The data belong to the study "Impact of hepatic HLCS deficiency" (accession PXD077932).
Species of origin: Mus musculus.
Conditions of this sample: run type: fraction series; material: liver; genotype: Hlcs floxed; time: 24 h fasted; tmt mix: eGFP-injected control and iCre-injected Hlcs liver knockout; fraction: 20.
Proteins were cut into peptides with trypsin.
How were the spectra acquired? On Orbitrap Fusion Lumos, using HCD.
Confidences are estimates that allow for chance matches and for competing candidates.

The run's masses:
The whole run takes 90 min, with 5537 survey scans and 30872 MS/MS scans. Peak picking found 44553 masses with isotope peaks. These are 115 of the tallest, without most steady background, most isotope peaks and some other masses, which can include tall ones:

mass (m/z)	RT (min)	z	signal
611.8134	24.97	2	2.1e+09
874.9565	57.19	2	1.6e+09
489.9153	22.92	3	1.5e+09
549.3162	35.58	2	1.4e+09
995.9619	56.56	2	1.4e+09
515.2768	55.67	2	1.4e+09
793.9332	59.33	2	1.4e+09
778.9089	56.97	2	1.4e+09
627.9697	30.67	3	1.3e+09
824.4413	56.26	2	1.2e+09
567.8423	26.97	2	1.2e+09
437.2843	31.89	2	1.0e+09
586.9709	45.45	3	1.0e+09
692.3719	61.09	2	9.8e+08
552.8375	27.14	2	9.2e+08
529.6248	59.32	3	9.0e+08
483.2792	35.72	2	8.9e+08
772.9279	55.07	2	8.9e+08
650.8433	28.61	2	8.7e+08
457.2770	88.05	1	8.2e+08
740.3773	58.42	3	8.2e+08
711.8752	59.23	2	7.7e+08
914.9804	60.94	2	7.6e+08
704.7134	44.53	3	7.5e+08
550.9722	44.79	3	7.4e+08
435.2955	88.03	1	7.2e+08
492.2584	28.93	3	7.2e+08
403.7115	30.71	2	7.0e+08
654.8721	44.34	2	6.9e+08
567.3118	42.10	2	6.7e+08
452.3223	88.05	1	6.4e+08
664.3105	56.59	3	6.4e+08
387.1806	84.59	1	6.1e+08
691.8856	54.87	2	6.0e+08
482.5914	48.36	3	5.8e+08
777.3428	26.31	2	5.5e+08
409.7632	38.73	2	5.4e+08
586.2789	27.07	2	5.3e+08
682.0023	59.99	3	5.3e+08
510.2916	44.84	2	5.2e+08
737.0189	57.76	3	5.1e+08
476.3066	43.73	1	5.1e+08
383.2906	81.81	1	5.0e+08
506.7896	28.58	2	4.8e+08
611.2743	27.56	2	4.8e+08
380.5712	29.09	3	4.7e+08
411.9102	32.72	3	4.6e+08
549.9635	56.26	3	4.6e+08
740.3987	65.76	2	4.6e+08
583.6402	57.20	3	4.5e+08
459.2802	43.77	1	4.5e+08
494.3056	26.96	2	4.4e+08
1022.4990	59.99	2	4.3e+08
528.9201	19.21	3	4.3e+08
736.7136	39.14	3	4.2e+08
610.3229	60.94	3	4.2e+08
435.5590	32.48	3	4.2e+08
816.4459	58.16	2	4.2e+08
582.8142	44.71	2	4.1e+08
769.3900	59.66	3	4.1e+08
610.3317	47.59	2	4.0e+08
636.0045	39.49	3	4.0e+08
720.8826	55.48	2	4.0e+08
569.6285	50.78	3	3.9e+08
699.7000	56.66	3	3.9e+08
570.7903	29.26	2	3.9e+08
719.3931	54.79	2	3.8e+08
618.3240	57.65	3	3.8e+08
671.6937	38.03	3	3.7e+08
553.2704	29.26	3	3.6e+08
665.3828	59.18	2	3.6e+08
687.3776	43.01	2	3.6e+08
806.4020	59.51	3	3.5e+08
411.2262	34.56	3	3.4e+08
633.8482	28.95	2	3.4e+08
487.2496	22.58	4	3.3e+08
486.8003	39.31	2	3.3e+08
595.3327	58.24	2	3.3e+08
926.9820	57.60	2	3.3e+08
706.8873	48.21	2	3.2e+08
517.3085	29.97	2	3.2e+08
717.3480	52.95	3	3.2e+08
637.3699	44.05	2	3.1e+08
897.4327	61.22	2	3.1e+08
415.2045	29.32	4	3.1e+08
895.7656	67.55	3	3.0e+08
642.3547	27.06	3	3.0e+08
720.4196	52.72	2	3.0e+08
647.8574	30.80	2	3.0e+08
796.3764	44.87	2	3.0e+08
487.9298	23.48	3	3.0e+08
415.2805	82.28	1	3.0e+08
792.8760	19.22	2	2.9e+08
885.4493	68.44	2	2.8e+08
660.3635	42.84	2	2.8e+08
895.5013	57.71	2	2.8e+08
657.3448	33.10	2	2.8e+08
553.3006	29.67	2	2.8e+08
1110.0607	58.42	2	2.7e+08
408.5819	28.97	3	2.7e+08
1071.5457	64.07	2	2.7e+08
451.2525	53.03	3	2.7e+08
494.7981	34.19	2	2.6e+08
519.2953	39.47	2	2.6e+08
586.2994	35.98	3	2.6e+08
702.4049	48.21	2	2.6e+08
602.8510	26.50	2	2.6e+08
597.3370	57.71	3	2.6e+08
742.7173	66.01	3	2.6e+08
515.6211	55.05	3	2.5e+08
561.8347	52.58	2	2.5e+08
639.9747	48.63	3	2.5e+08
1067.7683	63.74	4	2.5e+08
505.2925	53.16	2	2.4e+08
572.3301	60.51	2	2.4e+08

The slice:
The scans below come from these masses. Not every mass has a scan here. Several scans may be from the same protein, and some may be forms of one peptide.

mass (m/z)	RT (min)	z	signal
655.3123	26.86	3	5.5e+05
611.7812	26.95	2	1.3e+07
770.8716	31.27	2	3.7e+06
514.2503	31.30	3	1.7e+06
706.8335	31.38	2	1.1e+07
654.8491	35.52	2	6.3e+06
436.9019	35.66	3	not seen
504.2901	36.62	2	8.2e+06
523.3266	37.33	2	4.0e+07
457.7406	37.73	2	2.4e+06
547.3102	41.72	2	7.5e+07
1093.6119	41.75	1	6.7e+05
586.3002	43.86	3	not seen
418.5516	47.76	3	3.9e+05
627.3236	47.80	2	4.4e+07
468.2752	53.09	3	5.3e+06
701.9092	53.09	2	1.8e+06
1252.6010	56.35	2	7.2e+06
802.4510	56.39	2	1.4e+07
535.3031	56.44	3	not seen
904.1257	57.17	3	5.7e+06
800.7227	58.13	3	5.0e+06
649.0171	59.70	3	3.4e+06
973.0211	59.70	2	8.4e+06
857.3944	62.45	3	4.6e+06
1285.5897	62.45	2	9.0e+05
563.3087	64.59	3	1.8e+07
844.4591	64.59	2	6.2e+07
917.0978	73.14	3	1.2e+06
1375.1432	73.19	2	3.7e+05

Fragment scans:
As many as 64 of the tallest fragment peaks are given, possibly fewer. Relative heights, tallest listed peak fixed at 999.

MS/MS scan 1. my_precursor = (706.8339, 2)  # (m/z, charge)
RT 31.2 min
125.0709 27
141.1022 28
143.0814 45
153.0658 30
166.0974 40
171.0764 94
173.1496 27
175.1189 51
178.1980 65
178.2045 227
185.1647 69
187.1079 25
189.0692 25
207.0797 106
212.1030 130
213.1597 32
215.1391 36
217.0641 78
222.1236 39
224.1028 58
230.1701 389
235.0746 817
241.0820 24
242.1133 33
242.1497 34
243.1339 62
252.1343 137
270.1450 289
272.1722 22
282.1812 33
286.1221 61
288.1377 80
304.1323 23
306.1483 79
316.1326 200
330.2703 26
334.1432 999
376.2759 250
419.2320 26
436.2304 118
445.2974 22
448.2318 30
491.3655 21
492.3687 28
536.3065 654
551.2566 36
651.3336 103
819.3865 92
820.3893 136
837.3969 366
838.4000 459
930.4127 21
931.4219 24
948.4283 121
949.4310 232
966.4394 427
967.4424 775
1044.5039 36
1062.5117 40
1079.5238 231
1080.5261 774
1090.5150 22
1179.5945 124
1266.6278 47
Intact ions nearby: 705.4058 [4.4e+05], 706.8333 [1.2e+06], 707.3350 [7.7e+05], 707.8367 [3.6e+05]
Interpretation: M[Oxidation]SVIEEGDC[Carbamidomethyl]K[TMT6plex] (prob. 99%)
Protein: Glycogen phosphorylase, brain form (Pygb, Q8CI94)
Explained peaks:
b3 334.1432
b2 235.0746
y2 536.3065
y6 966.4394
tag ion 230.1701
y5 837.3969
b3-CH4SO 270.1450
y1 376.2759
y7 1079.5238
b3-H2O 316.1326
y6-H2O 948.4283
a2 207.0797
y3 651.3336
b2-CH4SO 171.0764
y5-H2O 819.3865
a3 306.1483
b2-H2O 217.0641
int. VI-CO 185.1647
int. IE 243.1339
int. IE-CO 215.1391
int. VI 213.1597
int. SV 187.1079

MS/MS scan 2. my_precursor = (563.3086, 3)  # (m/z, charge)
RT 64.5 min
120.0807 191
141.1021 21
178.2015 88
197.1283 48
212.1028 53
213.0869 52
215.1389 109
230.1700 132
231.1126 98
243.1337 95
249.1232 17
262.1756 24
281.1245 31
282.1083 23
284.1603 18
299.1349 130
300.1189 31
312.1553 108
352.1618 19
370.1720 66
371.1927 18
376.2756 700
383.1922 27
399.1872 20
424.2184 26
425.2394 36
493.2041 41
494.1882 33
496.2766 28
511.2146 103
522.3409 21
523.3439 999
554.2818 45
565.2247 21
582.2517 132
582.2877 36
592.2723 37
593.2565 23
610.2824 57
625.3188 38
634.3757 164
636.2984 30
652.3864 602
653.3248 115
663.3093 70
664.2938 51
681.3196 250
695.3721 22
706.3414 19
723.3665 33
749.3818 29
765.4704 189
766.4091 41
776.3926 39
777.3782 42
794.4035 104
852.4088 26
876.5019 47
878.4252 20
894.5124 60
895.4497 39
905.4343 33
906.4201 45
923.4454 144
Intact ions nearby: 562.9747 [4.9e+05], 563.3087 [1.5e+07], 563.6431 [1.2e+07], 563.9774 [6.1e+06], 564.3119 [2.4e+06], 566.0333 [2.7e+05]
Interpretation: APNSPDVLEIEFK[TMT6plex] (prob. 99%)
Protein: Argininosuccinate synthase (Ass1, P16460)
Explained peaks:
y2 523.3439
y1 376.2756
y3 652.3864
b7 681.3196
imm F 120.0807
y4 765.4704
y3-H2O 634.3757
b9 923.4454
tag ion 230.1700
b6 582.2517
int. PNS 299.1349
a7 653.3248
int. LE-CO 215.1389
int. PDV 312.1553
b8 794.4035
int. PNSPD 511.2146
int. LE 243.1337
b7-H2O 663.3093
b4 370.1720
y5 894.5124
int. PNSPDV 610.2824
int. PN 212.1028
int. PD 213.0869
b7-NH3 664.2938
y5-H2O 876.5019
int. PDVLE 554.2818
b9-NH3 906.4201
b8-NH3 777.3782
a8 766.4091
b8-H2O 776.3926
a9 895.4497
int. PDVL 425.2394
b9-H2O 905.4343
int. SPD 300.1189
int. PNS-H2O 281.1245
y2++ 262.1756
int. SPD-H2O 282.1083
a2 141.1021
b6-NH3 565.2247
int. SPDV 399.1872
b4-H2O 352.1618

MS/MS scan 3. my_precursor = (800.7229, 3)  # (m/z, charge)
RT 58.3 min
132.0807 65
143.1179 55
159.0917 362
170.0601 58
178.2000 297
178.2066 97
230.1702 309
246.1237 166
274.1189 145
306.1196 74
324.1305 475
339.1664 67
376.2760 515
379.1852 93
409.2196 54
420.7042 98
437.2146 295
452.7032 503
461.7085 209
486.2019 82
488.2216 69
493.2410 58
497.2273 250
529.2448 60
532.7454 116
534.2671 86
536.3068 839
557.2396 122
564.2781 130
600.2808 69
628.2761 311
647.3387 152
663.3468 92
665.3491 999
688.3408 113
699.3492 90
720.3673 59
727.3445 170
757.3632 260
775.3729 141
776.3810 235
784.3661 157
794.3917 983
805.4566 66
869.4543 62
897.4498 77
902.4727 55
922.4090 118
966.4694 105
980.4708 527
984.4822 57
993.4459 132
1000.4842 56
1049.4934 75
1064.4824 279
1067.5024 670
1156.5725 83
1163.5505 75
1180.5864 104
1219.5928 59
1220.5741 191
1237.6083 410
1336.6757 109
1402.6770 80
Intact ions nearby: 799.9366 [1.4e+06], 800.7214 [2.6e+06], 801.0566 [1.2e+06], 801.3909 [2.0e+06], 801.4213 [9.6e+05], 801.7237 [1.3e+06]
Interpretation: DAHLPPGSM[Oxidation]AAVGLSWEEC[Carbamidomethyl]K[TMT6plex] (prob. 99%)
Protein: Fatty acid synthase (Fasn, P19096)
Explained peaks:
y3 665.3491
y4 794.3917
y2 536.3068
y6 1067.5024
y5 980.4708
y1 376.2760
b9-H2O++ 452.7032
b3 324.1305
y8 1237.6083
imm W 159.0917
tag ion 230.1702
b4 437.2146
b11 1064.4824
b8-H2O 757.3632
b10++ 497.2273
y4-H2O 776.3810
b9++ 461.7085
b13 1220.5741
int. SW-CO 246.1237
y3-H2O 647.3387
int. SW 274.1189
b8 775.3729
b10 993.4459
int. PPGSM[Oxidation]A 557.2396
b9 922.4090
b11++ 532.7454
b7 688.3408
y9 1336.6757
y7 1180.5864
b8-H2O++ 379.1852
b5 534.2671
b13-CH4SO 1156.5725
int. PPGSM[Oxidation] 486.2019
b15-H2O 1402.6770
b12 1163.5505
y6-H2O 1049.4934
b3-H2O 306.1196
b10-H2O++ 488.2216
int. PPGS 339.1664
y8-H2O 1219.5928
b11-CH4SO 1000.4842
a4 409.2196

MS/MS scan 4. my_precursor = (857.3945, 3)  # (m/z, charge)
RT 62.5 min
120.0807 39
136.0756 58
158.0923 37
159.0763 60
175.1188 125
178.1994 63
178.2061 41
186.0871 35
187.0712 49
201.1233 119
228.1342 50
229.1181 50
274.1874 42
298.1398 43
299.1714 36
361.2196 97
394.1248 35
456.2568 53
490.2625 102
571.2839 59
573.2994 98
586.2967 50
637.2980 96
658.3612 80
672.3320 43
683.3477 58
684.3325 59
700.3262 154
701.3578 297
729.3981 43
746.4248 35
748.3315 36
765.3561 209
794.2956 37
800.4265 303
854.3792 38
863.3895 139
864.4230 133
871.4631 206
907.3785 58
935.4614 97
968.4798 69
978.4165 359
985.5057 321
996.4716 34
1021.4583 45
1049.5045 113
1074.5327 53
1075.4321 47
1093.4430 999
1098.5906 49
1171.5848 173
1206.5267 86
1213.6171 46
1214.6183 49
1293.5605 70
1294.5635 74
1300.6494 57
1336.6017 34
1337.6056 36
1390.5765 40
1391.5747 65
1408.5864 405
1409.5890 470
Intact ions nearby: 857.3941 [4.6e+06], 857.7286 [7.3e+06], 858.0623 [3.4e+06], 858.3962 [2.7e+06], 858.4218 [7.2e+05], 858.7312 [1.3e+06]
Interpretation: DALRDEYDDLSDLNAVQM[Oxidation]ESVR (prob. 99%)
Protein: Membrane-associated progesterone receptor component 2 (Pgrmc2, Q80UU9)
Explained peaks:
b9 1093.4430
b12 13C 1409.5890
b12 1408.5864
b8 978.4165
y9-CH4SO 985.5057
y7-CH4SO 800.4265
y6-CH4SO 701.3578
y6 765.3561
y8-CH4SO 871.4631
b6 700.3262
b7 863.3895
y7 864.4230
y1 175.1188
int. LS 201.1233
y9 1049.5045
y4 490.2625
y5-CH4SO 573.2994
y3 361.2196
y8 935.4614
y5 637.2980
b10 1206.5267
b11 13C 1294.5635
b11 1293.5605
b12-H2O 13C 1391.5747
a2 159.0763
b5 571.2839
imm Y 136.0756
y12-CH4SO 1300.6494
b4 456.2568
int. DL 229.1181
int. LN 228.1342
y11-CH4SO 13C 1214.6183
y10-CH4SO 1098.5906
b2 187.0712
b9-H2O 1075.4321
y11-CH4SO 1213.6171
a6 672.3320
y2 274.1874
b12-H2O 1390.5765
y1-NH3 158.0923
int. LNA 299.1714
y6-NH3 748.3315
int. YDD 394.1248
int. NA 186.0871

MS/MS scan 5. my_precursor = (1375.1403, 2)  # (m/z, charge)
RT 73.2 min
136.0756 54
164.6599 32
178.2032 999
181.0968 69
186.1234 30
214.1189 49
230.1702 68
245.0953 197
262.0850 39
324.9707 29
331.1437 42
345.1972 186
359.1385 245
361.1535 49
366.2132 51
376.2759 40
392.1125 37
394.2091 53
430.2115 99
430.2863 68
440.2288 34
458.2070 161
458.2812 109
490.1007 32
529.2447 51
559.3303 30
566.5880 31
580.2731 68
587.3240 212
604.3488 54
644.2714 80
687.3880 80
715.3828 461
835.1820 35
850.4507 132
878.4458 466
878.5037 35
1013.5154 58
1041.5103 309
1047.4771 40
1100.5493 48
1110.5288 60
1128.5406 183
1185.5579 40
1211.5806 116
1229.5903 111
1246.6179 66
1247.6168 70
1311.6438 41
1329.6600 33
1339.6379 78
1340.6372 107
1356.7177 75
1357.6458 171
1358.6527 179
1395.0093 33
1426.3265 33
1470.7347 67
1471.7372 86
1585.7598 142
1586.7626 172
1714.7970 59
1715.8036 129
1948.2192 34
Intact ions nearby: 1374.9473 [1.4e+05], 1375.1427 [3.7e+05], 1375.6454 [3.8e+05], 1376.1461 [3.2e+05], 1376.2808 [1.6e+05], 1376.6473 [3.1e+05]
Interpretation: [TMT6plex]-DIEQYYSTQIDEM[Oxidation]PM[Oxidation]NVADLI (prob. 99%)
Protein: Eukaryotic initiation factor 4A-III (Eif4a3, Q91VC3)
Explained peaks:
b5 878.4458
b4 715.3828
b6 1041.5103
int. PM[Oxidation]N 359.1385
b3 587.3240
int. M[Oxidation]P 245.0953
b1 345.1972
b7 1128.5406
b9 13C 1358.6527
b11 13C 1586.7626
b9 1357.6458
int. PM[Oxidation]NV 458.2070
b11 1585.7598
a5 850.4507
b8-H2O 1211.5806
b8 1229.5903
b2 458.2812
b9-H2O 13C 1340.6372
b10 13C 1471.7372
a4 687.3880
int. PM[Oxidation]NVAD 644.2714
b9-H2O 1339.6379
a2 430.2863
tag ion 230.1702
b10 1470.7347
b7-H2O 1110.5288
b12 1714.7970
a6 1013.5154
imm Y 136.0756
int. PM[Oxidation]NVA 529.2447
int. M[Oxidation]NV 361.1535
int. NV 214.1189
a7 1100.5493
int. M[Oxidation]N 262.0850
int. DEM[Oxidation] 392.1125
a9 1329.6600
a3 559.3303
int. NV-CO 186.1234

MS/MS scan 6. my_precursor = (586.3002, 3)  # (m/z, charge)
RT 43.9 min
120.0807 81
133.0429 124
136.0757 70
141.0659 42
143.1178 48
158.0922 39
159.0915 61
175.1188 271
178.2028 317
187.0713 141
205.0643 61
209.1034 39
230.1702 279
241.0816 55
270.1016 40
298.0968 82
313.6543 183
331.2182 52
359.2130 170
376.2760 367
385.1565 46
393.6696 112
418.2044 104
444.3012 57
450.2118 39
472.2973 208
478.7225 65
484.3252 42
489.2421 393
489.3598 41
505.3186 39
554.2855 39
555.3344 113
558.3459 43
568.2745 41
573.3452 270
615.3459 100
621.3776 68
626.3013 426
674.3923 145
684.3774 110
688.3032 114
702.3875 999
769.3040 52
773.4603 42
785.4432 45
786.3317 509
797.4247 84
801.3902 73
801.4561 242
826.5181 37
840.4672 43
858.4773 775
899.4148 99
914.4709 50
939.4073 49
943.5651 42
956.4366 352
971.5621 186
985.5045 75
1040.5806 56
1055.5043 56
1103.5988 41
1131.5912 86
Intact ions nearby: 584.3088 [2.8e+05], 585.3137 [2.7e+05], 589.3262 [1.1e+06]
Interpretation: [TMT6plex]-EITEVGLC[Carbamidomethyl]HAQDR (prob. 99%)
Protein: Polyunsaturated fatty acid lipoxygenase ALOX12 (Alox12, P39655)
Explained peaks:
b4 702.3875
b6 858.4773
y6 786.3317
y5 626.3013
y4 489.2421
y8 956.4366
tag ion 230.1702
y1 175.1188
b3 573.3452
b5 801.4561
b2 472.2973
b7 971.5621
y5++ 313.6543
b1 359.2130
a4 674.3923
imm C(cam) 133.0429
b3-H2O 555.3344
y6++ 393.6696
b4-H2O 684.3774
y3 418.2044
y7 899.4148
b8 1131.5912
int. C[Carbamidomethyl]H 298.0968
y8++ 478.7225
a2 444.3012
y9 1055.5043
a1 331.2182
y6-NH3 769.3040
y8-NH3 939.4073
y6-NH3++ 385.1565
b6-H2O 840.4672
a7 943.5651
a5 773.4603
a8 1103.5988
int. C[Carbamidomethyl]H-CO 270.1016
int. HA 209.1034
y7++ 450.2118
y1-NH3 158.0922

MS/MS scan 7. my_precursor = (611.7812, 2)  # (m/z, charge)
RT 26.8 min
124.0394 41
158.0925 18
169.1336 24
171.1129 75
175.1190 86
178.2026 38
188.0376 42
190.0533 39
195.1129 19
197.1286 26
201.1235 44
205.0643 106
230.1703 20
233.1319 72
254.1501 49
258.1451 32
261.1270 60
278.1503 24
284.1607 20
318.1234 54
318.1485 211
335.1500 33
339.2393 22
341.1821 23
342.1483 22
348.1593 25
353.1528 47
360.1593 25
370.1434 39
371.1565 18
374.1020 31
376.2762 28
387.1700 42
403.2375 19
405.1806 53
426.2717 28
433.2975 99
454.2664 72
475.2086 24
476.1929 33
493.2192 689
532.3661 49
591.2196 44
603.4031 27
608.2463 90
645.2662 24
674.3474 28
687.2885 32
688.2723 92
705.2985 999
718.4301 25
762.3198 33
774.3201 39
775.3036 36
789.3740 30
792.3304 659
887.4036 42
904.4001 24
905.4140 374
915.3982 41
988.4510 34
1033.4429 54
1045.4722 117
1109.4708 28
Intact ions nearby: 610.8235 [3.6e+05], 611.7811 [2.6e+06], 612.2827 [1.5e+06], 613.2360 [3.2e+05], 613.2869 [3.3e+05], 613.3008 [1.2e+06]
Interpretation: LGM[Oxidation]LSPDGTC[Carbamidomethyl]R (prob. 99%)
Protein: Fatty acid synthase (Fasn, P19096)
Explained peaks:
y6 705.2985
y4 493.2192
y7 792.3304
y8 905.4140
b3 318.1485
y10-CH4SO 1045.4722
int. GM[Oxidation] 205.0643
y6-NH3 688.2723
y5 608.2463
y1 175.1190
b2 171.1129
int. M[Oxidation]L-CO 233.1319
b5-CH4SO 454.2664
int. M[Oxidation]L 261.1270
y2-NH3 318.1234
int. GM[Oxidation]LS 405.1806
b3-CH4SO 254.1501
y6++ 353.1528
int. LS 201.1235
y5-NH3 591.2196
y8-H2O 887.4036
y7-H2O 774.3201
y7-NH3 775.3036
y9-CH4SO 988.4510
y4-NH3 476.1929
y2 335.1500
y6-H2O 687.2885
y10 1109.4708
int. M[Oxidation]LS 348.1593
y4-H2O 475.2086
int. PDGT 371.1565
y1-NH3 158.0925

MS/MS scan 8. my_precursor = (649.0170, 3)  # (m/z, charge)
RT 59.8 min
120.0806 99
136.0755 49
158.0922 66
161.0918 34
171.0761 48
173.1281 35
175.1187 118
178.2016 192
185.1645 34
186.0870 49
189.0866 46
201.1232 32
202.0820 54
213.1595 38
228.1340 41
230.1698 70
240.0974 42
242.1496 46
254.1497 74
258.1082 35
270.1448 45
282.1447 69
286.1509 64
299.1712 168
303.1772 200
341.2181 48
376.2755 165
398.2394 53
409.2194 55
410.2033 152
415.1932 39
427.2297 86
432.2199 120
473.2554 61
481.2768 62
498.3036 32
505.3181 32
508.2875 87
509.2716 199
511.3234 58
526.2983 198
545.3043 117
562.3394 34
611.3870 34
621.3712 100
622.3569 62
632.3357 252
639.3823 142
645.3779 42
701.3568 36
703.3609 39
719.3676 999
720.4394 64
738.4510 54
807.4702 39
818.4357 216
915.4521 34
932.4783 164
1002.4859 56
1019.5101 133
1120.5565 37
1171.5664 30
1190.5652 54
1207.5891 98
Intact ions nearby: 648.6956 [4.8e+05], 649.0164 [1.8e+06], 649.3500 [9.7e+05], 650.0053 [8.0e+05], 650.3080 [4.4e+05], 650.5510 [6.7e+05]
Interpretation: QGIQVLVSTSNVSSLEGAR (prob. 99%)
Protein: Fatty acid synthase (Fasn, P19096)
Explained peaks:
y7 719.3676
y6 632.3357
y8 818.4357
y3 303.1772
b5-NH3 509.2716
b5 526.2983
b3 299.1712
y9 932.4783
b4-NH3 410.2033
b6 639.3823
y10 1019.5101
y4 432.2199
y1 175.1187
y5 545.3043
b6-H2O 621.3712
y12 1207.5891
b5-H2O 508.2875
b4 427.2297
b3-NH3 282.1447
a2 158.0922
b7-H2O 720.4394
y3-NH3 286.1509
b6-NH3 622.3569
y10-NH3 1002.4859
b4-H2O 409.2194
y12-NH3 1190.5652
b7 738.4510
int. SN 202.0820
int. GIQV 398.2394
b2 186.0870
int. ST-H2O 171.0761
int. IQV 341.2181
int. ST 189.0866
int. IQ 242.1496
int. EGA-H2O 240.0974
int. QV 228.1340
y4-NH3 415.1932
b8-H2O 807.4702
int. VL 213.1595
y11 1120.5565
y7-H2O 701.3568
int. SL-CO 173.1281
int. EGA 258.1082
a6 611.3870
int. VL-CO 185.1645
int. ST-CO 161.0918
y9-NH3 915.4521
a5 498.3036
int. SL 201.1232

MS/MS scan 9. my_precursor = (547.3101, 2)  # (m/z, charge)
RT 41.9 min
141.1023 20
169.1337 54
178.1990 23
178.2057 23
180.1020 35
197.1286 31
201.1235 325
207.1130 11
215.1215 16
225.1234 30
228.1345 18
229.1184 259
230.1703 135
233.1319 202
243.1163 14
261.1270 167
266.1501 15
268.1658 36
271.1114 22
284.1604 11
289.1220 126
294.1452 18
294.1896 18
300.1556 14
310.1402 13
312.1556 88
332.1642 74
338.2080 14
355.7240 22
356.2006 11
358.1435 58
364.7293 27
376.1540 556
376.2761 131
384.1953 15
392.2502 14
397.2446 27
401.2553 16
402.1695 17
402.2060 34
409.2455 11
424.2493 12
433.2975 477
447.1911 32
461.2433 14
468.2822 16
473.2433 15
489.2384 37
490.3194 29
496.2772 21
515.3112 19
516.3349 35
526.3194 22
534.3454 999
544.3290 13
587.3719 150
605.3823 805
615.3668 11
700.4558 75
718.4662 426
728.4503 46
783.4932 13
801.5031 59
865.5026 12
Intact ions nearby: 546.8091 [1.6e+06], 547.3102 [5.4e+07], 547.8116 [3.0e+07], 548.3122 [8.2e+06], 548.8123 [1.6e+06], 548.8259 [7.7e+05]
Interpretation: DIM[Oxidation]LATGK[TMT6plex] (prob. 99%)
Protein: Fatty acid synthase (Fasn, P19096)
Explained peaks:
y3 534.3454
y4 605.3823
b3 376.1540
y2 433.2975
y5 718.4662
a2 201.1235
b2 229.1184
int. IM[Oxidation]-CO 233.1319
int. IM[Oxidation] 261.1270
y4-H2O 587.3719
tag ion 230.1703
y1 376.2761
b3-CH4SO 312.1556
y5-H2O 700.4558
int. M[Oxidation]LA 332.1642
y6-CH4SO 801.5031
b3-H2O 358.1435
b4 489.2384
y3-H2O 516.3349
b5-CH4SO 496.2772
precursor-CH4SO++ 515.3112
y4-H2O++ 294.1896
a4 461.2433
y6-H2O++ 424.2493
y6 865.5026

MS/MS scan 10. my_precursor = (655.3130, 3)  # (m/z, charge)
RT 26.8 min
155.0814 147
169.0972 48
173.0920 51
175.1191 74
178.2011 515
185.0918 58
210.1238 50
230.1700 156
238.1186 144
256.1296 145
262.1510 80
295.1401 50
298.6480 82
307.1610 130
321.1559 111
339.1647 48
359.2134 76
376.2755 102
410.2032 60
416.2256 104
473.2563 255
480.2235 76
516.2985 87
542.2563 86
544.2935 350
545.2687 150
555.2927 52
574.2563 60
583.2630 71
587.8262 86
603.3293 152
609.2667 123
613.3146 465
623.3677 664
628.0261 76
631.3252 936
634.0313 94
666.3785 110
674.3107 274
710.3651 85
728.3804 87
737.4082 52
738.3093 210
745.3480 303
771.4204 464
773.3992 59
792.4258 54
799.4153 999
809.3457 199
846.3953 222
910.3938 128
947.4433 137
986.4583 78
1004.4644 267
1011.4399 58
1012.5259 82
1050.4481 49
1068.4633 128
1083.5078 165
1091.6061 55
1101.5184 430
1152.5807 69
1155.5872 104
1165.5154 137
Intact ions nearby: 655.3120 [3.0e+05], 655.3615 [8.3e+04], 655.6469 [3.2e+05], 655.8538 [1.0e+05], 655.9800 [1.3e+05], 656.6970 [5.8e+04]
Interpretation: [TMT6plex]-ENASPAPGTTAEEAM[Oxidation]SR (prob. 99%)
Protein: Large proline-rich protein BAG6 (Bag6, Q9Z1R2)
Explained peaks:
b6 799.4153
b4 631.3252
b4-H2O 613.3146
a6 771.4204
y11-CH4SO 1101.5184
b3 544.2935
y7-CH4SO 745.3480
y6-CH4SO 674.3107
y10-CH4SO 1004.4644
b2 473.2563
y8-CH4SO 846.3953
y6 738.3093
y7 809.3457
tag ion 230.1700
a4 603.3293
y5-CH4SO 545.2687
int. PG 155.0814
int. ASP 256.1296
int. ASP-H2O 238.1186
y11 1165.5154
y9-CH4SO 947.4433
y8 910.3938
y10 1068.4633
y5 609.2667
b10 1155.5872
y4-CH4SO 416.2256
b5 728.3804
a3 516.2985
b5-H2O 710.3651
y2 262.1510
b1 359.2134
y4 480.2235
y1 175.1191
y11++ 583.2630
y11-H2O++ 574.2563
y9 1011.4399
int. SP 185.0918
int. TA 173.0920
y10-H2O 1050.4481
int. PA 169.0972

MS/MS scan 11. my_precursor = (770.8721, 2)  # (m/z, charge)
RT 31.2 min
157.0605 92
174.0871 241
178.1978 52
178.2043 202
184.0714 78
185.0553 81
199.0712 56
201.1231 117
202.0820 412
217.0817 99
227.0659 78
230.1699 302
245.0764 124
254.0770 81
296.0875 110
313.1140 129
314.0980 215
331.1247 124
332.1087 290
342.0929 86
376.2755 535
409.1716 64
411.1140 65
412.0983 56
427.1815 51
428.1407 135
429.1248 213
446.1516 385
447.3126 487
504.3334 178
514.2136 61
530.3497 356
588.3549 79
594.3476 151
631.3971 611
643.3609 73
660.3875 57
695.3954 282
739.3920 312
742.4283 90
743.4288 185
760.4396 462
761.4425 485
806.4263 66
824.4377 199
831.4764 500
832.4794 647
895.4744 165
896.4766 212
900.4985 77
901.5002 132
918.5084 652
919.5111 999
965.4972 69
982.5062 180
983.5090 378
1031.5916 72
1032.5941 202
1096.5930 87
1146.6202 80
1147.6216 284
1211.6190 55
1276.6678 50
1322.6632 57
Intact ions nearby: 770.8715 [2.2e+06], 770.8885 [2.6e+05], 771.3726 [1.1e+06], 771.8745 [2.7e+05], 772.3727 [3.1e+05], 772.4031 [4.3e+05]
Interpretation: NSEDLSAETM[Oxidation]AK[TMT6plex] (prob. 99%)
Protein: Protein phosphatase methylesterase 1 (Ppme1, Q8BVQ5)
Explained peaks:
y7-CH4SO 918.5084
y4-CH4SO 631.3971
y1 376.2755
y6-CH4SO 831.4764
y2 447.3126
y5-CH4SO 760.4396
b2 202.0820
b4 446.1516
y3-CH4SO 530.3497
tag ion 230.1699
int. SED 332.1087
y4 695.3954
a2 174.0871
b3-NH3 314.0980
b4-NH3 429.1248
y5 824.4377
y7 982.5062
y6 895.4744
y3 594.3476
b4-H2O 428.1407
b3-H2O 313.1140
b3 331.1247
b2-NH3 185.0553
y9-CH4SO 1146.6202
b2-H2O 184.0714
y8-CH4SO 1031.5916
y5-H2O 806.4263

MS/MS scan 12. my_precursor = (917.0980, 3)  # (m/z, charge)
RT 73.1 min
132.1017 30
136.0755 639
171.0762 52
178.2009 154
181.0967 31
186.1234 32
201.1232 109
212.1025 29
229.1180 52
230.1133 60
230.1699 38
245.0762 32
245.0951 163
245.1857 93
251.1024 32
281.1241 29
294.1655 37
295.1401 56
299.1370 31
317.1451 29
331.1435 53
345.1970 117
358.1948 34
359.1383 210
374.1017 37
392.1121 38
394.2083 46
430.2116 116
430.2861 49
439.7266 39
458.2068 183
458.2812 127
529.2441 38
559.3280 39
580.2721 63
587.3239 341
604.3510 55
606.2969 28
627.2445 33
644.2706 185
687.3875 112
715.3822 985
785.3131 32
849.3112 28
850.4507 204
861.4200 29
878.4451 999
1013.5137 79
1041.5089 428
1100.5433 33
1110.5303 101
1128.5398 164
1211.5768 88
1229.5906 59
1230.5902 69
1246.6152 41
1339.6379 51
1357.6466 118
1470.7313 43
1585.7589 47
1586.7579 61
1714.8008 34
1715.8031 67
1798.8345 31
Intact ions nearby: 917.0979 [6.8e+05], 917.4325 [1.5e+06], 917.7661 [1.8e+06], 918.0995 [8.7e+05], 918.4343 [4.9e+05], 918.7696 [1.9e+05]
The same neutral mass as scan 5, at another charge and at about the same time. Shared peaks include that scan's b5, b6, b7, b8, b9, b10, b11 and b12.
Interpretation: [TMT6plex]-DIEQYYSTQIDEM[Oxidation]PM[Oxidation]NVADLI (prob. 99%)
Protein: Eukaryotic initiation factor 4A-III (Eif4a3, Q91VC3)
Explained peaks:
b5 878.4451
b4 715.3822
imm Y 136.0755
b6 1041.5089
b3 587.3239
int. PM[Oxidation]N 359.1383
a5 850.4507
int. PM[Oxidation]NVAD 644.2706
int. PM[Oxidation]NV 458.2068
b7 1128.5398
int. M[Oxidation]P 245.0951
b2 458.2812
b9 1357.6466
b1 345.1970
a4 687.3875
int. ID-CO 201.1232
b7-H2O 1110.5303
y2 245.1857
b8-H2O 1211.5768
a6 1013.5137
b8 13C 1230.5902
b12 13C 1715.8031
b11 13C 1586.7579
int. TQ 230.1133
b8 1229.5906
int. ID 229.1180
b9-H2O 1339.6379
a2 430.2861
b11 1585.7589
b10 1470.7313
a3 559.3280
tag ion 230.1699
int. DEM[Oxidation] 392.1121
int. PM[Oxidation]NVA 529.2441
int. DEM[Oxidation]-H2O 374.1017
b12 1714.8008
a7 1100.5433
int. DE 245.0762
int. YS 251.1024
int. STQ-H2O 299.1370
y1 132.1017
int. STQ 317.1451
int. TQ-H2O 212.1025
b5-NH3 861.4200

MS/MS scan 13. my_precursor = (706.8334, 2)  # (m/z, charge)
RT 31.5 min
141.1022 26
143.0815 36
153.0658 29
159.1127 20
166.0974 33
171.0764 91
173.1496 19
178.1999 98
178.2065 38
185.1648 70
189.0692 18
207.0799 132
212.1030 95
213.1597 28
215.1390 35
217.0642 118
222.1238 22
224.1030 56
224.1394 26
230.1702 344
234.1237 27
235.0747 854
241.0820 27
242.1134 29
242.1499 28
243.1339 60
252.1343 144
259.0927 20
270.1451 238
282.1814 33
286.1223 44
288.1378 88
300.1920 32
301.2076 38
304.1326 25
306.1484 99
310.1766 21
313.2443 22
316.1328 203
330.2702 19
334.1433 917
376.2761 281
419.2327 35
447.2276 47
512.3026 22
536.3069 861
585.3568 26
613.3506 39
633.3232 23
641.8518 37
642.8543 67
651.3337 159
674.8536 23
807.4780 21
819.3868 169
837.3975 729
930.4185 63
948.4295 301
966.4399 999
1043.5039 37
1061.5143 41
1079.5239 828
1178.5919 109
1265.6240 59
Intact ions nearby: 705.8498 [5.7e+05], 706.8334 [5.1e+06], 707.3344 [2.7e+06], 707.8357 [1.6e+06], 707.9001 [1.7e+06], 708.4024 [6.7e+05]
The same precursor as scan 1 and at about the same time. Shared peaks include that scan's b2, b3, y1, y2, y3, y5, y6 and y7.
Interpretation: M[Oxidation]SVIEEGDC[Carbamidomethyl]K[TMT6plex] (prob. 99%)
Protein: Glycogen phosphorylase, brain form (Pygb, Q8CI94)
Explained peaks:
y6 966.4399
b3 334.1433
y2 536.3069
b2 235.0747
y7 1079.5239
y5 837.3975
tag ion 230.1702
y6-H2O 948.4295
y1 376.2761
b3-CH4SO 270.1451
b3-H2O 316.1328
y5-H2O 819.3868
y3 651.3337
a2 207.0799
b2-H2O 217.0642
y8 1178.5919
a3 306.1484
b2-CH4SO 171.0764
int. VI-CO 185.1648
int. IE 243.1339
y9 1265.6240
b4 447.2276
y7-H2O 1061.5143
a4 419.2327
int. IE-CO 215.1390
int. SVI-H2O 282.1814
int. SVI 300.1920
int. VI 213.1597
int. EE-H2O 241.0820
y3-H2O 633.3232
int. EE 259.0927

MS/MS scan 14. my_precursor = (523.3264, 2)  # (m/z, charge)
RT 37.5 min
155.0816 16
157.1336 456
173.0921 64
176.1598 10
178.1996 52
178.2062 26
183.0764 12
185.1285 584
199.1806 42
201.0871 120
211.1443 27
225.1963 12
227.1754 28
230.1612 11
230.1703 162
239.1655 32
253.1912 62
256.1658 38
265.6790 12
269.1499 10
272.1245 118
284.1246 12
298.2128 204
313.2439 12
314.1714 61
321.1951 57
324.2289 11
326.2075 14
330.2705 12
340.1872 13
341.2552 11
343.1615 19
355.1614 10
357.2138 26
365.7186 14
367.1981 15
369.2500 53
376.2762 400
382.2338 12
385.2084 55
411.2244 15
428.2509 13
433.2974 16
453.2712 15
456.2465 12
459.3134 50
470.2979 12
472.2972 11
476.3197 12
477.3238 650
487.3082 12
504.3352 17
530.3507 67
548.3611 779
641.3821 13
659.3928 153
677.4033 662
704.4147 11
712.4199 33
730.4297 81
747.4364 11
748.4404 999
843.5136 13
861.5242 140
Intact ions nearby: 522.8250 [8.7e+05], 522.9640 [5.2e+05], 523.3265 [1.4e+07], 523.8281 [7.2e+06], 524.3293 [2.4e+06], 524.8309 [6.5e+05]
Interpretation: ALIAEATK[TMT6plex] (prob. 99%)
Protein: Fatty acid synthase (Fasn, P19096)
Explained peaks:
y5 748.4404
y3 548.3611
y4 677.4033
y2 477.3238
b2 185.1285
a2 157.1336
y1 376.2762
b3 298.2128
tag ion 230.1703
y4-H2O 659.3928
y6 861.5242
int. AE 201.0871
int. AEA 272.1245
y5-H2O 730.4297
y3-H2O 530.3507
int. AT 173.0921
int. IAE 314.1714
int. IAEA 385.2084
b4 369.2500
y2-H2O 459.3134
int. LI-CO 199.1806
int. LI 227.1754
int. AT-H2O 155.0816
y5-H2O++ 365.7186
y6-H2O 843.5136
int. AE-H2O 183.0764
a4 341.2552

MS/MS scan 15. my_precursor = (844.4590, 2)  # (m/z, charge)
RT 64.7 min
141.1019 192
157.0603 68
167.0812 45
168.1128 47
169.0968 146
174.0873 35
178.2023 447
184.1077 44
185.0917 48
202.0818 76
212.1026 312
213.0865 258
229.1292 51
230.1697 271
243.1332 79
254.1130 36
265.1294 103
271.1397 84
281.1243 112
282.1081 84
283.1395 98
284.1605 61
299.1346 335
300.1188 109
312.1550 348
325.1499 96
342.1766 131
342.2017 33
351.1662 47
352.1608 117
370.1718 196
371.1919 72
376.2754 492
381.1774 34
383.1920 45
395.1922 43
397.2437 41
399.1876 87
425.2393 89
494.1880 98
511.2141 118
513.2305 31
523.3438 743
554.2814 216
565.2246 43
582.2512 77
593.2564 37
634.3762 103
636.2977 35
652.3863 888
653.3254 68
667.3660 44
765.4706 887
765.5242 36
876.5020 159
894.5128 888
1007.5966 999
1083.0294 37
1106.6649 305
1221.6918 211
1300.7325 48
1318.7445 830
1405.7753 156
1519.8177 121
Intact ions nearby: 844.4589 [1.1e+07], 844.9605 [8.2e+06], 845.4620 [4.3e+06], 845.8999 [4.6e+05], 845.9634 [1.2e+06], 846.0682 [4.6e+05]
Same neutral mass as scan 2, at another charge and at about the same time. The peaks in common include that scan's b4, b6, y1, y2, y3, y4 and y5.
Interpretation: APNSPDVLEIEFK[TMT6plex] (prob. 99%)
Protein: Argininosuccinate synthase (Ass1, P16460)
Explained peaks:
y6 1007.5966
y5 894.5128
y3 652.3863
y4 765.4706
y9 1318.7445
y2 523.3438
y1 376.2754
int. PDV 312.1550
int. PNS 299.1346
int. PN 212.1026
y7 1106.6649
tag ion 230.1697
int. PD 213.0865
int. PDVLE 554.2814
y8 1221.6918
b4 370.1718
a2 141.1019
y5-H2O 876.5020
y10 1405.7753
b2 169.0968
a4 342.1766
y11 1519.8177
int. PNSPD 511.2141
b4-H2O 352.1608
int. PNS-H2O 281.1243
int. SPD 300.1188
y3-H2O 634.3762
b3-H2O 265.1294
b3 283.1395
int. PDVL 425.2393
int. SPDV 399.1876
int. SPD-H2O 282.1081
int. LE 243.1332
b6 582.2512
int. NS 202.0818
y9-H2O 1300.7325
int. SP 185.0917
int. SP-H2O 167.0812
int. PDVLEI 667.3660
int. PN-CO 184.1077
b6-NH3 565.2246
int. NS-CO 174.0873
int. VLE 342.2017

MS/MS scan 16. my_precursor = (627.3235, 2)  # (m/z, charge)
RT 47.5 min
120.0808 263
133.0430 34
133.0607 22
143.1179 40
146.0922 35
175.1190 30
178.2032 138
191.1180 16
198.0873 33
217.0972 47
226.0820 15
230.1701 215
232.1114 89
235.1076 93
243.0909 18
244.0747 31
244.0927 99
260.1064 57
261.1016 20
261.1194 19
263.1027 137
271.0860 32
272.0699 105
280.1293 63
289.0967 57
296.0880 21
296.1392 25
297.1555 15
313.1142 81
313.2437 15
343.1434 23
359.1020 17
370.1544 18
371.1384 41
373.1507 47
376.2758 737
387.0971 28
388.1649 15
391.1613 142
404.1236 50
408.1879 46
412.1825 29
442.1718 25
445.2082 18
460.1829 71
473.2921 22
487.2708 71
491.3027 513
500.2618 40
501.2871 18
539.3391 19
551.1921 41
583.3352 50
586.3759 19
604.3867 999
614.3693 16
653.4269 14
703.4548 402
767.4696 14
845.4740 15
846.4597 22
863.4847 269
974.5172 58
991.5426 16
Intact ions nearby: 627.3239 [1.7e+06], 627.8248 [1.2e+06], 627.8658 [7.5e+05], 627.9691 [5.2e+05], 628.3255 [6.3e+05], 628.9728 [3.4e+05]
Interpretation: FDQC[Carbamidomethyl]VLDK[TMT6plex] (prob. 99%)
Protein: NADH dehydrogenase [ubiquinone] 1 alpha subcomplex subunit 8 (Ndufa8, Q9DCJ5)
Explained peaks:
y3 604.3867
y1 376.2758
y2 491.3027
y4 703.4548
y5 863.4847
imm F 120.0808
tag ion 230.1701
b3 391.1613
b2 263.1027
int. DQ 244.0927
a2 235.1076
int. C[Carbamidomethyl]V-CO 232.1114
y6-H2O++ 487.2708
y6-NH3 974.5172
int. QC[Carbamidomethyl] 289.0967
int. C[Carbamidomethyl]V 260.1064
int. DQC[Carbamidomethyl] 404.1236
b3-H2O 373.1507
b4 551.1921
imm C(cam) 133.0430
y2-H2O 473.2921
y5-NH3 846.4597
int. QC[Carbamidomethyl]-CO 261.1016
y3-H2O 586.3759
y6 991.5426
y5-H2O 845.4740
int. QC[Carbamidomethyl]V 388.1649

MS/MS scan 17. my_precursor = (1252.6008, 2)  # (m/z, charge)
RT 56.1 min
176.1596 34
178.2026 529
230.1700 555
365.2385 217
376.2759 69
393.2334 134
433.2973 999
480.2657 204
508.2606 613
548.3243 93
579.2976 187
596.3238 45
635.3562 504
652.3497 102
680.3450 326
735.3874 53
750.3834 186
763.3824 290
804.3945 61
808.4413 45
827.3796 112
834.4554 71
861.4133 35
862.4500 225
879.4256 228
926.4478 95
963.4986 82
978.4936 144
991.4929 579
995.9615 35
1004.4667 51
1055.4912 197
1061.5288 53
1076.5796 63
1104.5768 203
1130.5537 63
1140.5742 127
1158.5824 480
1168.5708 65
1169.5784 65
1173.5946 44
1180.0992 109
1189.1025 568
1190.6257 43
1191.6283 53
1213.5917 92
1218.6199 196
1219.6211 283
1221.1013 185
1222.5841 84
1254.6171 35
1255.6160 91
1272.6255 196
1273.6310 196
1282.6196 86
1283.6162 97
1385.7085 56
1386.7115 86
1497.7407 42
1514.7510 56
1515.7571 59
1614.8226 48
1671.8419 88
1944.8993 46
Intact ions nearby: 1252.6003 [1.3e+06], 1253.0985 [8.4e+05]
Interpretation: [TMT6plex]-YDATM[Oxidation]VEINPM[Oxidation]VEDSDGK[TMT6plex] (prob. 99%)
Protein: Succinate--CoA ligase [ADP-forming] subunit beta, mitochondrial (Sucla2, Q9Z2I9)
Explained peaks:
y2 433.2973
b2 508.2606
b7-CH4SO 991.4929
tag ion 230.1700
y4 635.3562
y9-CH4SO 1158.5824
b4 680.3450
b5-CH4SO 763.3824
b9-CH4SO 13C 1219.6211
y6 879.4256
b6-CH4SO 862.4500
a1 365.2385
a2 480.2657
b8-CH4SO 1104.5768
b7 1055.4912
b9-CH4SO 1218.6199
y10-CH4SO 13C 1273.6310
y10-CH4SO 1272.6255
b3 579.2976
y5 750.3834
y7 978.4936
b1 393.2334
a8 1140.5742
b5 827.3796
a4 652.3497
b9 13C 1283.6162
b6 926.4478
y3 548.3243
b9 1282.6196
y11-CH4SO 13C 1386.7115
y9 1222.5841
y1 376.2759
b8 13C 1169.5784
b8 1168.5708
y12-CH4SO 13C 1515.7571
y11-CH4SO 1385.7085
y12-CH4SO 1514.7510
y8-CH4SO 1061.5288
y6-H2O 861.4133
a9 1254.6171

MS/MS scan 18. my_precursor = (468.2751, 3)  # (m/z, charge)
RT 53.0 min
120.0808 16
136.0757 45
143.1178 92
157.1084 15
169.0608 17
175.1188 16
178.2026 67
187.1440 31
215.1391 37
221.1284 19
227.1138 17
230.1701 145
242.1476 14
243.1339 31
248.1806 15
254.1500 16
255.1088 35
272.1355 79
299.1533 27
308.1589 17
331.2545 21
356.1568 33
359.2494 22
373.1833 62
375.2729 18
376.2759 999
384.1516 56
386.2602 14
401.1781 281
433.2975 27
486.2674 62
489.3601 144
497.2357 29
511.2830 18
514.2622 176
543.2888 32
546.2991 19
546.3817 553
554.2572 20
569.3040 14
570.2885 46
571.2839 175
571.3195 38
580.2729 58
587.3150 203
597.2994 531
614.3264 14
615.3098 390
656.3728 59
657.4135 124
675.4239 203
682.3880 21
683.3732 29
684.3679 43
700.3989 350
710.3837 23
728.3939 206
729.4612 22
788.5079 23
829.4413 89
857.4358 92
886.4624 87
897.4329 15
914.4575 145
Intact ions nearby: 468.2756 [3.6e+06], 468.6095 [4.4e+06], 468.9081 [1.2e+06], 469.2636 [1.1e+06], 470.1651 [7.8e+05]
Interpretation: RDELTLEGIK[TMT6plex] (prob. 99%)
Protein: Eukaryotic initiation factor 4A-III (Eif4a3, Q91VC3)
Explained peaks:
y1 376.2759
y3 546.3817
b5-H2O 597.2994
b5 615.3098
a6 700.3989
b3 401.1781
b6 728.3939
y4 675.4239
a5 587.3150
b4 514.2622
tag ion 230.1701
b8 914.4575
y2 489.3601
y4-H2O 657.4135
b7 857.4358
a7 829.4413
a8 886.4624
b2 272.1355
a3 373.1833
a4 486.2674
b3-NH3 384.1516
int. LT 215.1391
b2-NH3 255.1088
int. EL 243.1339
int. LT-CO 187.1440
b4-NH3 497.2357
b5-H2O++ 299.1533
y5 788.5079
b6-H2O 710.3837
y1-NH3 359.2494
b5++ 308.1589
b8-NH3 897.4329

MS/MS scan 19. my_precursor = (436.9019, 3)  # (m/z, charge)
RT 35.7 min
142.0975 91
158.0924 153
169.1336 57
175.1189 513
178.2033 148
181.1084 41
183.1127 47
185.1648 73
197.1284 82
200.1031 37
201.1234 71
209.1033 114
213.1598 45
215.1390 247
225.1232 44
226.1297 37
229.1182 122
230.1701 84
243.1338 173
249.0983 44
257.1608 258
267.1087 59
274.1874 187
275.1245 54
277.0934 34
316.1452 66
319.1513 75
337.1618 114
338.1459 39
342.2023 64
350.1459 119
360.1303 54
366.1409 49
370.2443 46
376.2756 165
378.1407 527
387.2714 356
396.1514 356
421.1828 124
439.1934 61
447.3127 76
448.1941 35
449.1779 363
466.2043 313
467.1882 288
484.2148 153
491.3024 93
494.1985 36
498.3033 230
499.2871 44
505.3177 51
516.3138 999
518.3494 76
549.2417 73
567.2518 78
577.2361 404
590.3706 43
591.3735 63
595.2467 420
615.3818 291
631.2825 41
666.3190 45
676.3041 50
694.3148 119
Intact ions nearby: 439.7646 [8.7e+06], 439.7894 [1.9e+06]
Interpretation: EEHAQVVELVR (prob. 98%)
Protein: Na(+)/H(+) exchange regulatory cofactor NHE-RF3 (Pdzk1, Q9JIL4)
Explained peaks:
y4 516.3138
b3-H2O 378.1407
y1 175.1189
b5 595.2467
b5-H2O 577.2361
b4-H2O 449.1779
y3 387.2714
b3 396.1514
int. EHAQ 466.2043
y5 615.3818
b4 467.1882
y2-NH3 257.1608
int. EL-CO 215.1390
y4-H2O 498.3033
y2 274.1874
int. EL 243.1338
y1-NH3 158.0924
int. VE 229.1182
b6 694.3148
int. HAQ 337.1618
int. HA 209.1033
a5 567.2518
int. LV-CO 185.1648
int. VE-CO 201.1234
int. VEL 342.2023
a4 439.1934
int. EH 267.1087
b6-H2O 676.3041
y3-NH3 370.2443
int. LV 213.1598
a6 666.3190
y4-NH3 499.2871
int. EH-H2O 249.0983
int. EL-H2O 225.1232
int. HA-CO 181.1084
int. EHA 338.1459
int. AQ 200.1031

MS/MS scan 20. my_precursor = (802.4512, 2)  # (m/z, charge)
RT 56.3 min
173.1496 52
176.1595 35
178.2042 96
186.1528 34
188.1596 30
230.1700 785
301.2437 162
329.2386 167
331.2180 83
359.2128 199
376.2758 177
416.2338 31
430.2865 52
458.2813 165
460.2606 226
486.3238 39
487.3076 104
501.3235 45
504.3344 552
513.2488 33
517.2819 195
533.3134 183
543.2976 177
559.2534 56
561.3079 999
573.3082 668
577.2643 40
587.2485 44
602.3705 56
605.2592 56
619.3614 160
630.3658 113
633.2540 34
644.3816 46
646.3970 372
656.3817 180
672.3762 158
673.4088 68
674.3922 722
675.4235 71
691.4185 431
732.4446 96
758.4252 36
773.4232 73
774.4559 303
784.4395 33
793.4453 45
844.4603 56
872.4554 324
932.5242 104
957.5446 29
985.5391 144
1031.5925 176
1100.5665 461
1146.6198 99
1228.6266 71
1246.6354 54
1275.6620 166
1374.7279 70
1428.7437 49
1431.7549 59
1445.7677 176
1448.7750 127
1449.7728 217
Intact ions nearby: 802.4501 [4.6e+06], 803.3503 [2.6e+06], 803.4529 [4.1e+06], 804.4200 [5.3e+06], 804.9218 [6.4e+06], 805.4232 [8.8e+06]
Interpretation: [TMT6plex]-VEDVEALDQK[TMT6plex] (prob. 99%)
Protein: Glycogen phosphorylase, brain form (Pygb, Q8CI94)
Explained peaks:
tag ion 230.1700
b3 573.3082
y2 504.3344
b8 1100.5665
b6 872.4554
y1 376.2758
y7 1031.5925
b1 329.2386
y9 1275.6620
b2 458.2813
a1 301.2437
y3 619.3614
b4 672.3762
b7 985.5391
y2-NH3 487.3076
y6 932.5242
y8 1146.6198
y4 732.4446
b9 1228.6266
a6 844.4603
a2 430.2865
a4 644.3816
precursor-H2O++ 793.4453
y2-H2O 486.3238
a7 957.5446

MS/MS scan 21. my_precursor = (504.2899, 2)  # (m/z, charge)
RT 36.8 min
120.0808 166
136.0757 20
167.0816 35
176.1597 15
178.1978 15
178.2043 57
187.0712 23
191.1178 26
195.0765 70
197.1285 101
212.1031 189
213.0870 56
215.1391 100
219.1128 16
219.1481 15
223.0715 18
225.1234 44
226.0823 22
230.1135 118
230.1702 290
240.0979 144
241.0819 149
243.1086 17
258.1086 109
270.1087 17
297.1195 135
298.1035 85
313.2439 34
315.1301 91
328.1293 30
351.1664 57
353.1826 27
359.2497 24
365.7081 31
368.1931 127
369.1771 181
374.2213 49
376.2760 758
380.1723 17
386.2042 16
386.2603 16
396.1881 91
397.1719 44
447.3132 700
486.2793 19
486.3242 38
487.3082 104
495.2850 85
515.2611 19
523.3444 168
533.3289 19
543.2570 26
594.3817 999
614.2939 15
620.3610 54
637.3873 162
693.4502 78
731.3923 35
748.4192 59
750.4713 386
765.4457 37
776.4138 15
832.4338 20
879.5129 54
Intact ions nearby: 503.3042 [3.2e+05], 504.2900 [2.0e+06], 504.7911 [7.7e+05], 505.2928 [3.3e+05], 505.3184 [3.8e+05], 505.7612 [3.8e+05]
Interpretation: QEGVFAK[TMT6plex] (prob. 99%)
Protein: Fatty acid synthase (Fasn, P19096)
Explained peaks:
y3 594.3817
y1 376.2760
y2 447.3132
y5 750.4713
tag ion 230.1702
imm F 120.0808
b2-NH3 241.0819
b2-H2O 240.0979
b3-H2O 297.1195
a2 230.1135
b2 258.1086
b4-H2O 396.1881
b3 315.1301
precursor-H2O++ 495.2850
b3-NH3 298.1035
y4 693.4502
y6 879.5129
b4-NH3 397.1719
int. FA-CO 191.1178
b5-H2O 543.2570
y1-NH3 359.2497
int. EG 187.0712
int. FA 219.1128
b6-H2O 614.2939

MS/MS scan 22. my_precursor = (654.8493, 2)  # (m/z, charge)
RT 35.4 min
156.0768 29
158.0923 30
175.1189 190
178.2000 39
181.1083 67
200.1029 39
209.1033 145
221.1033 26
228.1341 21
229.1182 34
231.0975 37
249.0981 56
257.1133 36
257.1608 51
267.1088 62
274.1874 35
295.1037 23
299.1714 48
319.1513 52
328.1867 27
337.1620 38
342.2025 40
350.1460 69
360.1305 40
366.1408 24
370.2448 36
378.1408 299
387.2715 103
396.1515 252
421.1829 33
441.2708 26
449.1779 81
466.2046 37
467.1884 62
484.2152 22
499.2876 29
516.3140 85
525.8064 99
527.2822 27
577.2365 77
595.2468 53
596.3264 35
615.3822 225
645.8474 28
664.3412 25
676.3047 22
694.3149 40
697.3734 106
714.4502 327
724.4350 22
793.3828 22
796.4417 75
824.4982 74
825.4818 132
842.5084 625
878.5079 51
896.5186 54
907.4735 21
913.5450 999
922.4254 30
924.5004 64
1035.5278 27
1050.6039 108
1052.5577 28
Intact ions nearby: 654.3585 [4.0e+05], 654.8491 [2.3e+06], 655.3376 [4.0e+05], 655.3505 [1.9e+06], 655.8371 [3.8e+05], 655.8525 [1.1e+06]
Same neutral mass as scan 19, at another charge and at about the same time. The peaks in common include scan 19's b4, b5, b6, y1, y2, y3, y4 and y5.
Interpretation: EEHAQVVELVR (prob. 99%)
Protein: Na(+)/H(+) exchange regulatory cofactor NHE-RF3 (Pdzk1, Q9JIL4)
Explained peaks:
y8 913.5450
y7 842.5084
y6 714.4502
b3-H2O 378.1408
b3 396.1515
y5 615.3822
y1 175.1189
int. HA 209.1033
y7-NH3 825.4818
y9 1050.6039
y3 387.2715
y9++ 525.8064
y4 516.3140
b4-H2O 449.1779
b5-H2O 577.2365
y7-H2O 824.4982
int. HA-CO 181.1083
b4 467.1884
int. EH 267.1088
int. EH-H2O 249.0981
y8-NH3 896.5186
b5 595.2468
y2-NH3 257.1608
int. AQV 299.1714
int. VEL 342.2025
b6 694.3149
int. AQ 200.1029
int. HAQ 337.1620
a2 231.0975
int. EHAQ 466.2046
y3-NH3 370.2448
y2 274.1874
int. VE 229.1182
y1-NH3 158.0923
b8 922.4254
y4-NH3 499.2876
precursor-H2O++ 645.8474
int. VVE 328.1867
int. VVEL 441.2708
b7 793.3828
b6-H2O 676.3047
int. QV 228.1341

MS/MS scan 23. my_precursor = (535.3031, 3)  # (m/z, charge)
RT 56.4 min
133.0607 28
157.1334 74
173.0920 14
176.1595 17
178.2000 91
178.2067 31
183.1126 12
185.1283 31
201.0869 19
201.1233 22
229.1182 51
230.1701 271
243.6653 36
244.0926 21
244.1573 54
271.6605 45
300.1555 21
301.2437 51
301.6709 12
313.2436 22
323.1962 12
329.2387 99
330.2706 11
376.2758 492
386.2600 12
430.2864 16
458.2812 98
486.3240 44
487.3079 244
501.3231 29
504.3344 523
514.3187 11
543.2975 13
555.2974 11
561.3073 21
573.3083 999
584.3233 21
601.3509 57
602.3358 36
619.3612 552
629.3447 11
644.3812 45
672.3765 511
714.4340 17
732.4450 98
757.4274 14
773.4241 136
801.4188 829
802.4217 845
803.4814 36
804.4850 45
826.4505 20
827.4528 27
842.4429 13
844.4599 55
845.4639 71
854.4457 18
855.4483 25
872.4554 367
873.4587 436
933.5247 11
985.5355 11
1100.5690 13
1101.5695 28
Same neutral mass as scan 20, at another charge and at about the same time. The peaks in common include scan 20's b4, b6, b7, b8, y1, y2, y3 and y4.
Interpretation: [TMT6plex]-VEDVEALDQK[TMT6plex] (prob. 99%)
Protein: Glycogen phosphorylase, brain form (Pygb, Q8CI94)
Explained peaks:
b3 573.3083
b5 13C 802.4217
b5 801.4188
y3 619.3612
y2 504.3344
b4 672.3765
y1 376.2758
b6 872.4554
tag ion 230.1701
y2-NH3 487.3079
a5 773.4241
b1 329.2387
y4 732.4450
b2 458.2812
int. AL-CO 157.1334
y3-H2O 601.3509
a6 844.4599
y2-NH3++ 244.1573
a1 301.2437
int. VE 229.1182
a4 644.3812
y2-H2O 486.3240
y5 803.4814
y3-NH3 602.3358
int. AL 185.1283
int. VE-CO 201.1233
int. VEA 300.1555
int. DQ 244.0926
int. EA 201.0869
b6-H2O 854.4457
y4-H2O 714.4340
a2 430.2864
int. EA-CO 173.0920
b8 1100.5690
y3-NH3++ 301.6709
b3-H2O 555.2974
b7 985.5355

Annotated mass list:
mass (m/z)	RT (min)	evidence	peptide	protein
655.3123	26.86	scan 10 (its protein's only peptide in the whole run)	[TMT6plex]-ENASPAPGTTAEEAM[Oxidation]SR	Bag6 (rests on one peptide)
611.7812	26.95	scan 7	LGM[Oxidation]LSPDGTC[Carbamidomethyl]R	Fasn
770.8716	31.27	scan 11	NSEDLSAETM[Oxidation]AK[TMT6plex]	Ppme1
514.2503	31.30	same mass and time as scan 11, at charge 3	NSEDLSAETM[Oxidation]AK[TMT6plex]	Ppme1
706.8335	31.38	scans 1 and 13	M[Oxidation]SVIEEGDC[Carbamidomethyl]K[TMT6plex]	Pygb
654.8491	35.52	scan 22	EEHAQVVELVR	Pdzk1
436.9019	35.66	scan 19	EEHAQVVELVR	Pdzk1
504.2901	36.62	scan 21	QEGVFAK[TMT6plex]	Fasn
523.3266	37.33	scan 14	ALIAEATK[TMT6plex]	Fasn
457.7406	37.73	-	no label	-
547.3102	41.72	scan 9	DIM[Oxidation]LATGK[TMT6plex]	Fasn
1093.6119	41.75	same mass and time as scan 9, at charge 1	DIM[Oxidation]LATGK[TMT6plex]	Fasn
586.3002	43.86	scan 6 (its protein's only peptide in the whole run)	[TMT6plex]-EITEVGLC[Carbamidomethyl]HAQDR	Alox12 (rests on one peptide)
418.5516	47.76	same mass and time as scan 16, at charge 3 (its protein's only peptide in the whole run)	FDQC[Carbamidomethyl]VLDK[TMT6plex]	Ndufa8 (rests on one peptide)
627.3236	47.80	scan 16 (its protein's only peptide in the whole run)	FDQC[Carbamidomethyl]VLDK[TMT6plex]	Ndufa8 (rests on one peptide)
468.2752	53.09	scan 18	RDELTLEGIK[TMT6plex]	Eif4a3
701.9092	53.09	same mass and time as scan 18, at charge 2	RDELTLEGIK[TMT6plex]	Eif4a3
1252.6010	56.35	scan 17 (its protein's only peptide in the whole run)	[TMT6plex]-YDATM[Oxidation]VEINPM[Oxidation]VEDSDGK[TMT6plex]	Sucla2 (rests on one peptide)
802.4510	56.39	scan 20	[TMT6plex]-VEDVEALDQK[TMT6plex]	Pygb
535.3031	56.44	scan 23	[TMT6plex]-VEDVEALDQK[TMT6plex]	Pygb
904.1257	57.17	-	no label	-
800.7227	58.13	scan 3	DAHLPPGSM[Oxidation]AAVGLSWEEC[Carbamidomethyl]K[TMT6plex]	Fasn
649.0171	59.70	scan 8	QGIQVLVSTSNVSSLEGAR	Fasn
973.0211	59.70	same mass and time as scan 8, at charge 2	QGIQVLVSTSNVSSLEGAR	Fasn
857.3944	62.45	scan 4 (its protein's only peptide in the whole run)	DALRDEYDDLSDLNAVQM[Oxidation]ESVR	Pgrmc2 (rests on one peptide)
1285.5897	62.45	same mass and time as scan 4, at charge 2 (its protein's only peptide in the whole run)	DALRDEYDDLSDLNAVQM[Oxidation]ESVR	Pgrmc2 (rests on one peptide)
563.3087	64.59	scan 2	APNSPDVLEIEFK[TMT6plex]	Ass1
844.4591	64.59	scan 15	APNSPDVLEIEFK[TMT6plex]	Ass1
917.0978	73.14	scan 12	[TMT6plex]-DIEQYYSTQIDEM[Oxidation]PM[Oxidation]NVADLI	Eif4a3
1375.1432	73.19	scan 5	[TMT6plex]-DIEQYYSTQIDEM[Oxidation]PM[Oxidation]NVADLI	Eif4a3

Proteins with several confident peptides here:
- Scans 1, 13, 20 and 23: 2 peptides of Glycogen phosphorylase, brain form (Pygb, Q8CI94). These scans cover residues 429-438 and 716-725 of its 843 residues.
- Scans 3, 7, 8, 9, 14 and 21: 6 peptides of Fatty acid synthase (Fasn, P19096). These scans cover residues 203-213, 612-631, 667-673, 1568-1575 and 1928-1954 of its 2504 residues.
- Scans 5, 12 and 18: 2 peptides of Eukaryotic initiation factor 4A-III (Eif4a3, Q91VC3). These scans cover residues 243-252 and 391-411 of its 411 residues.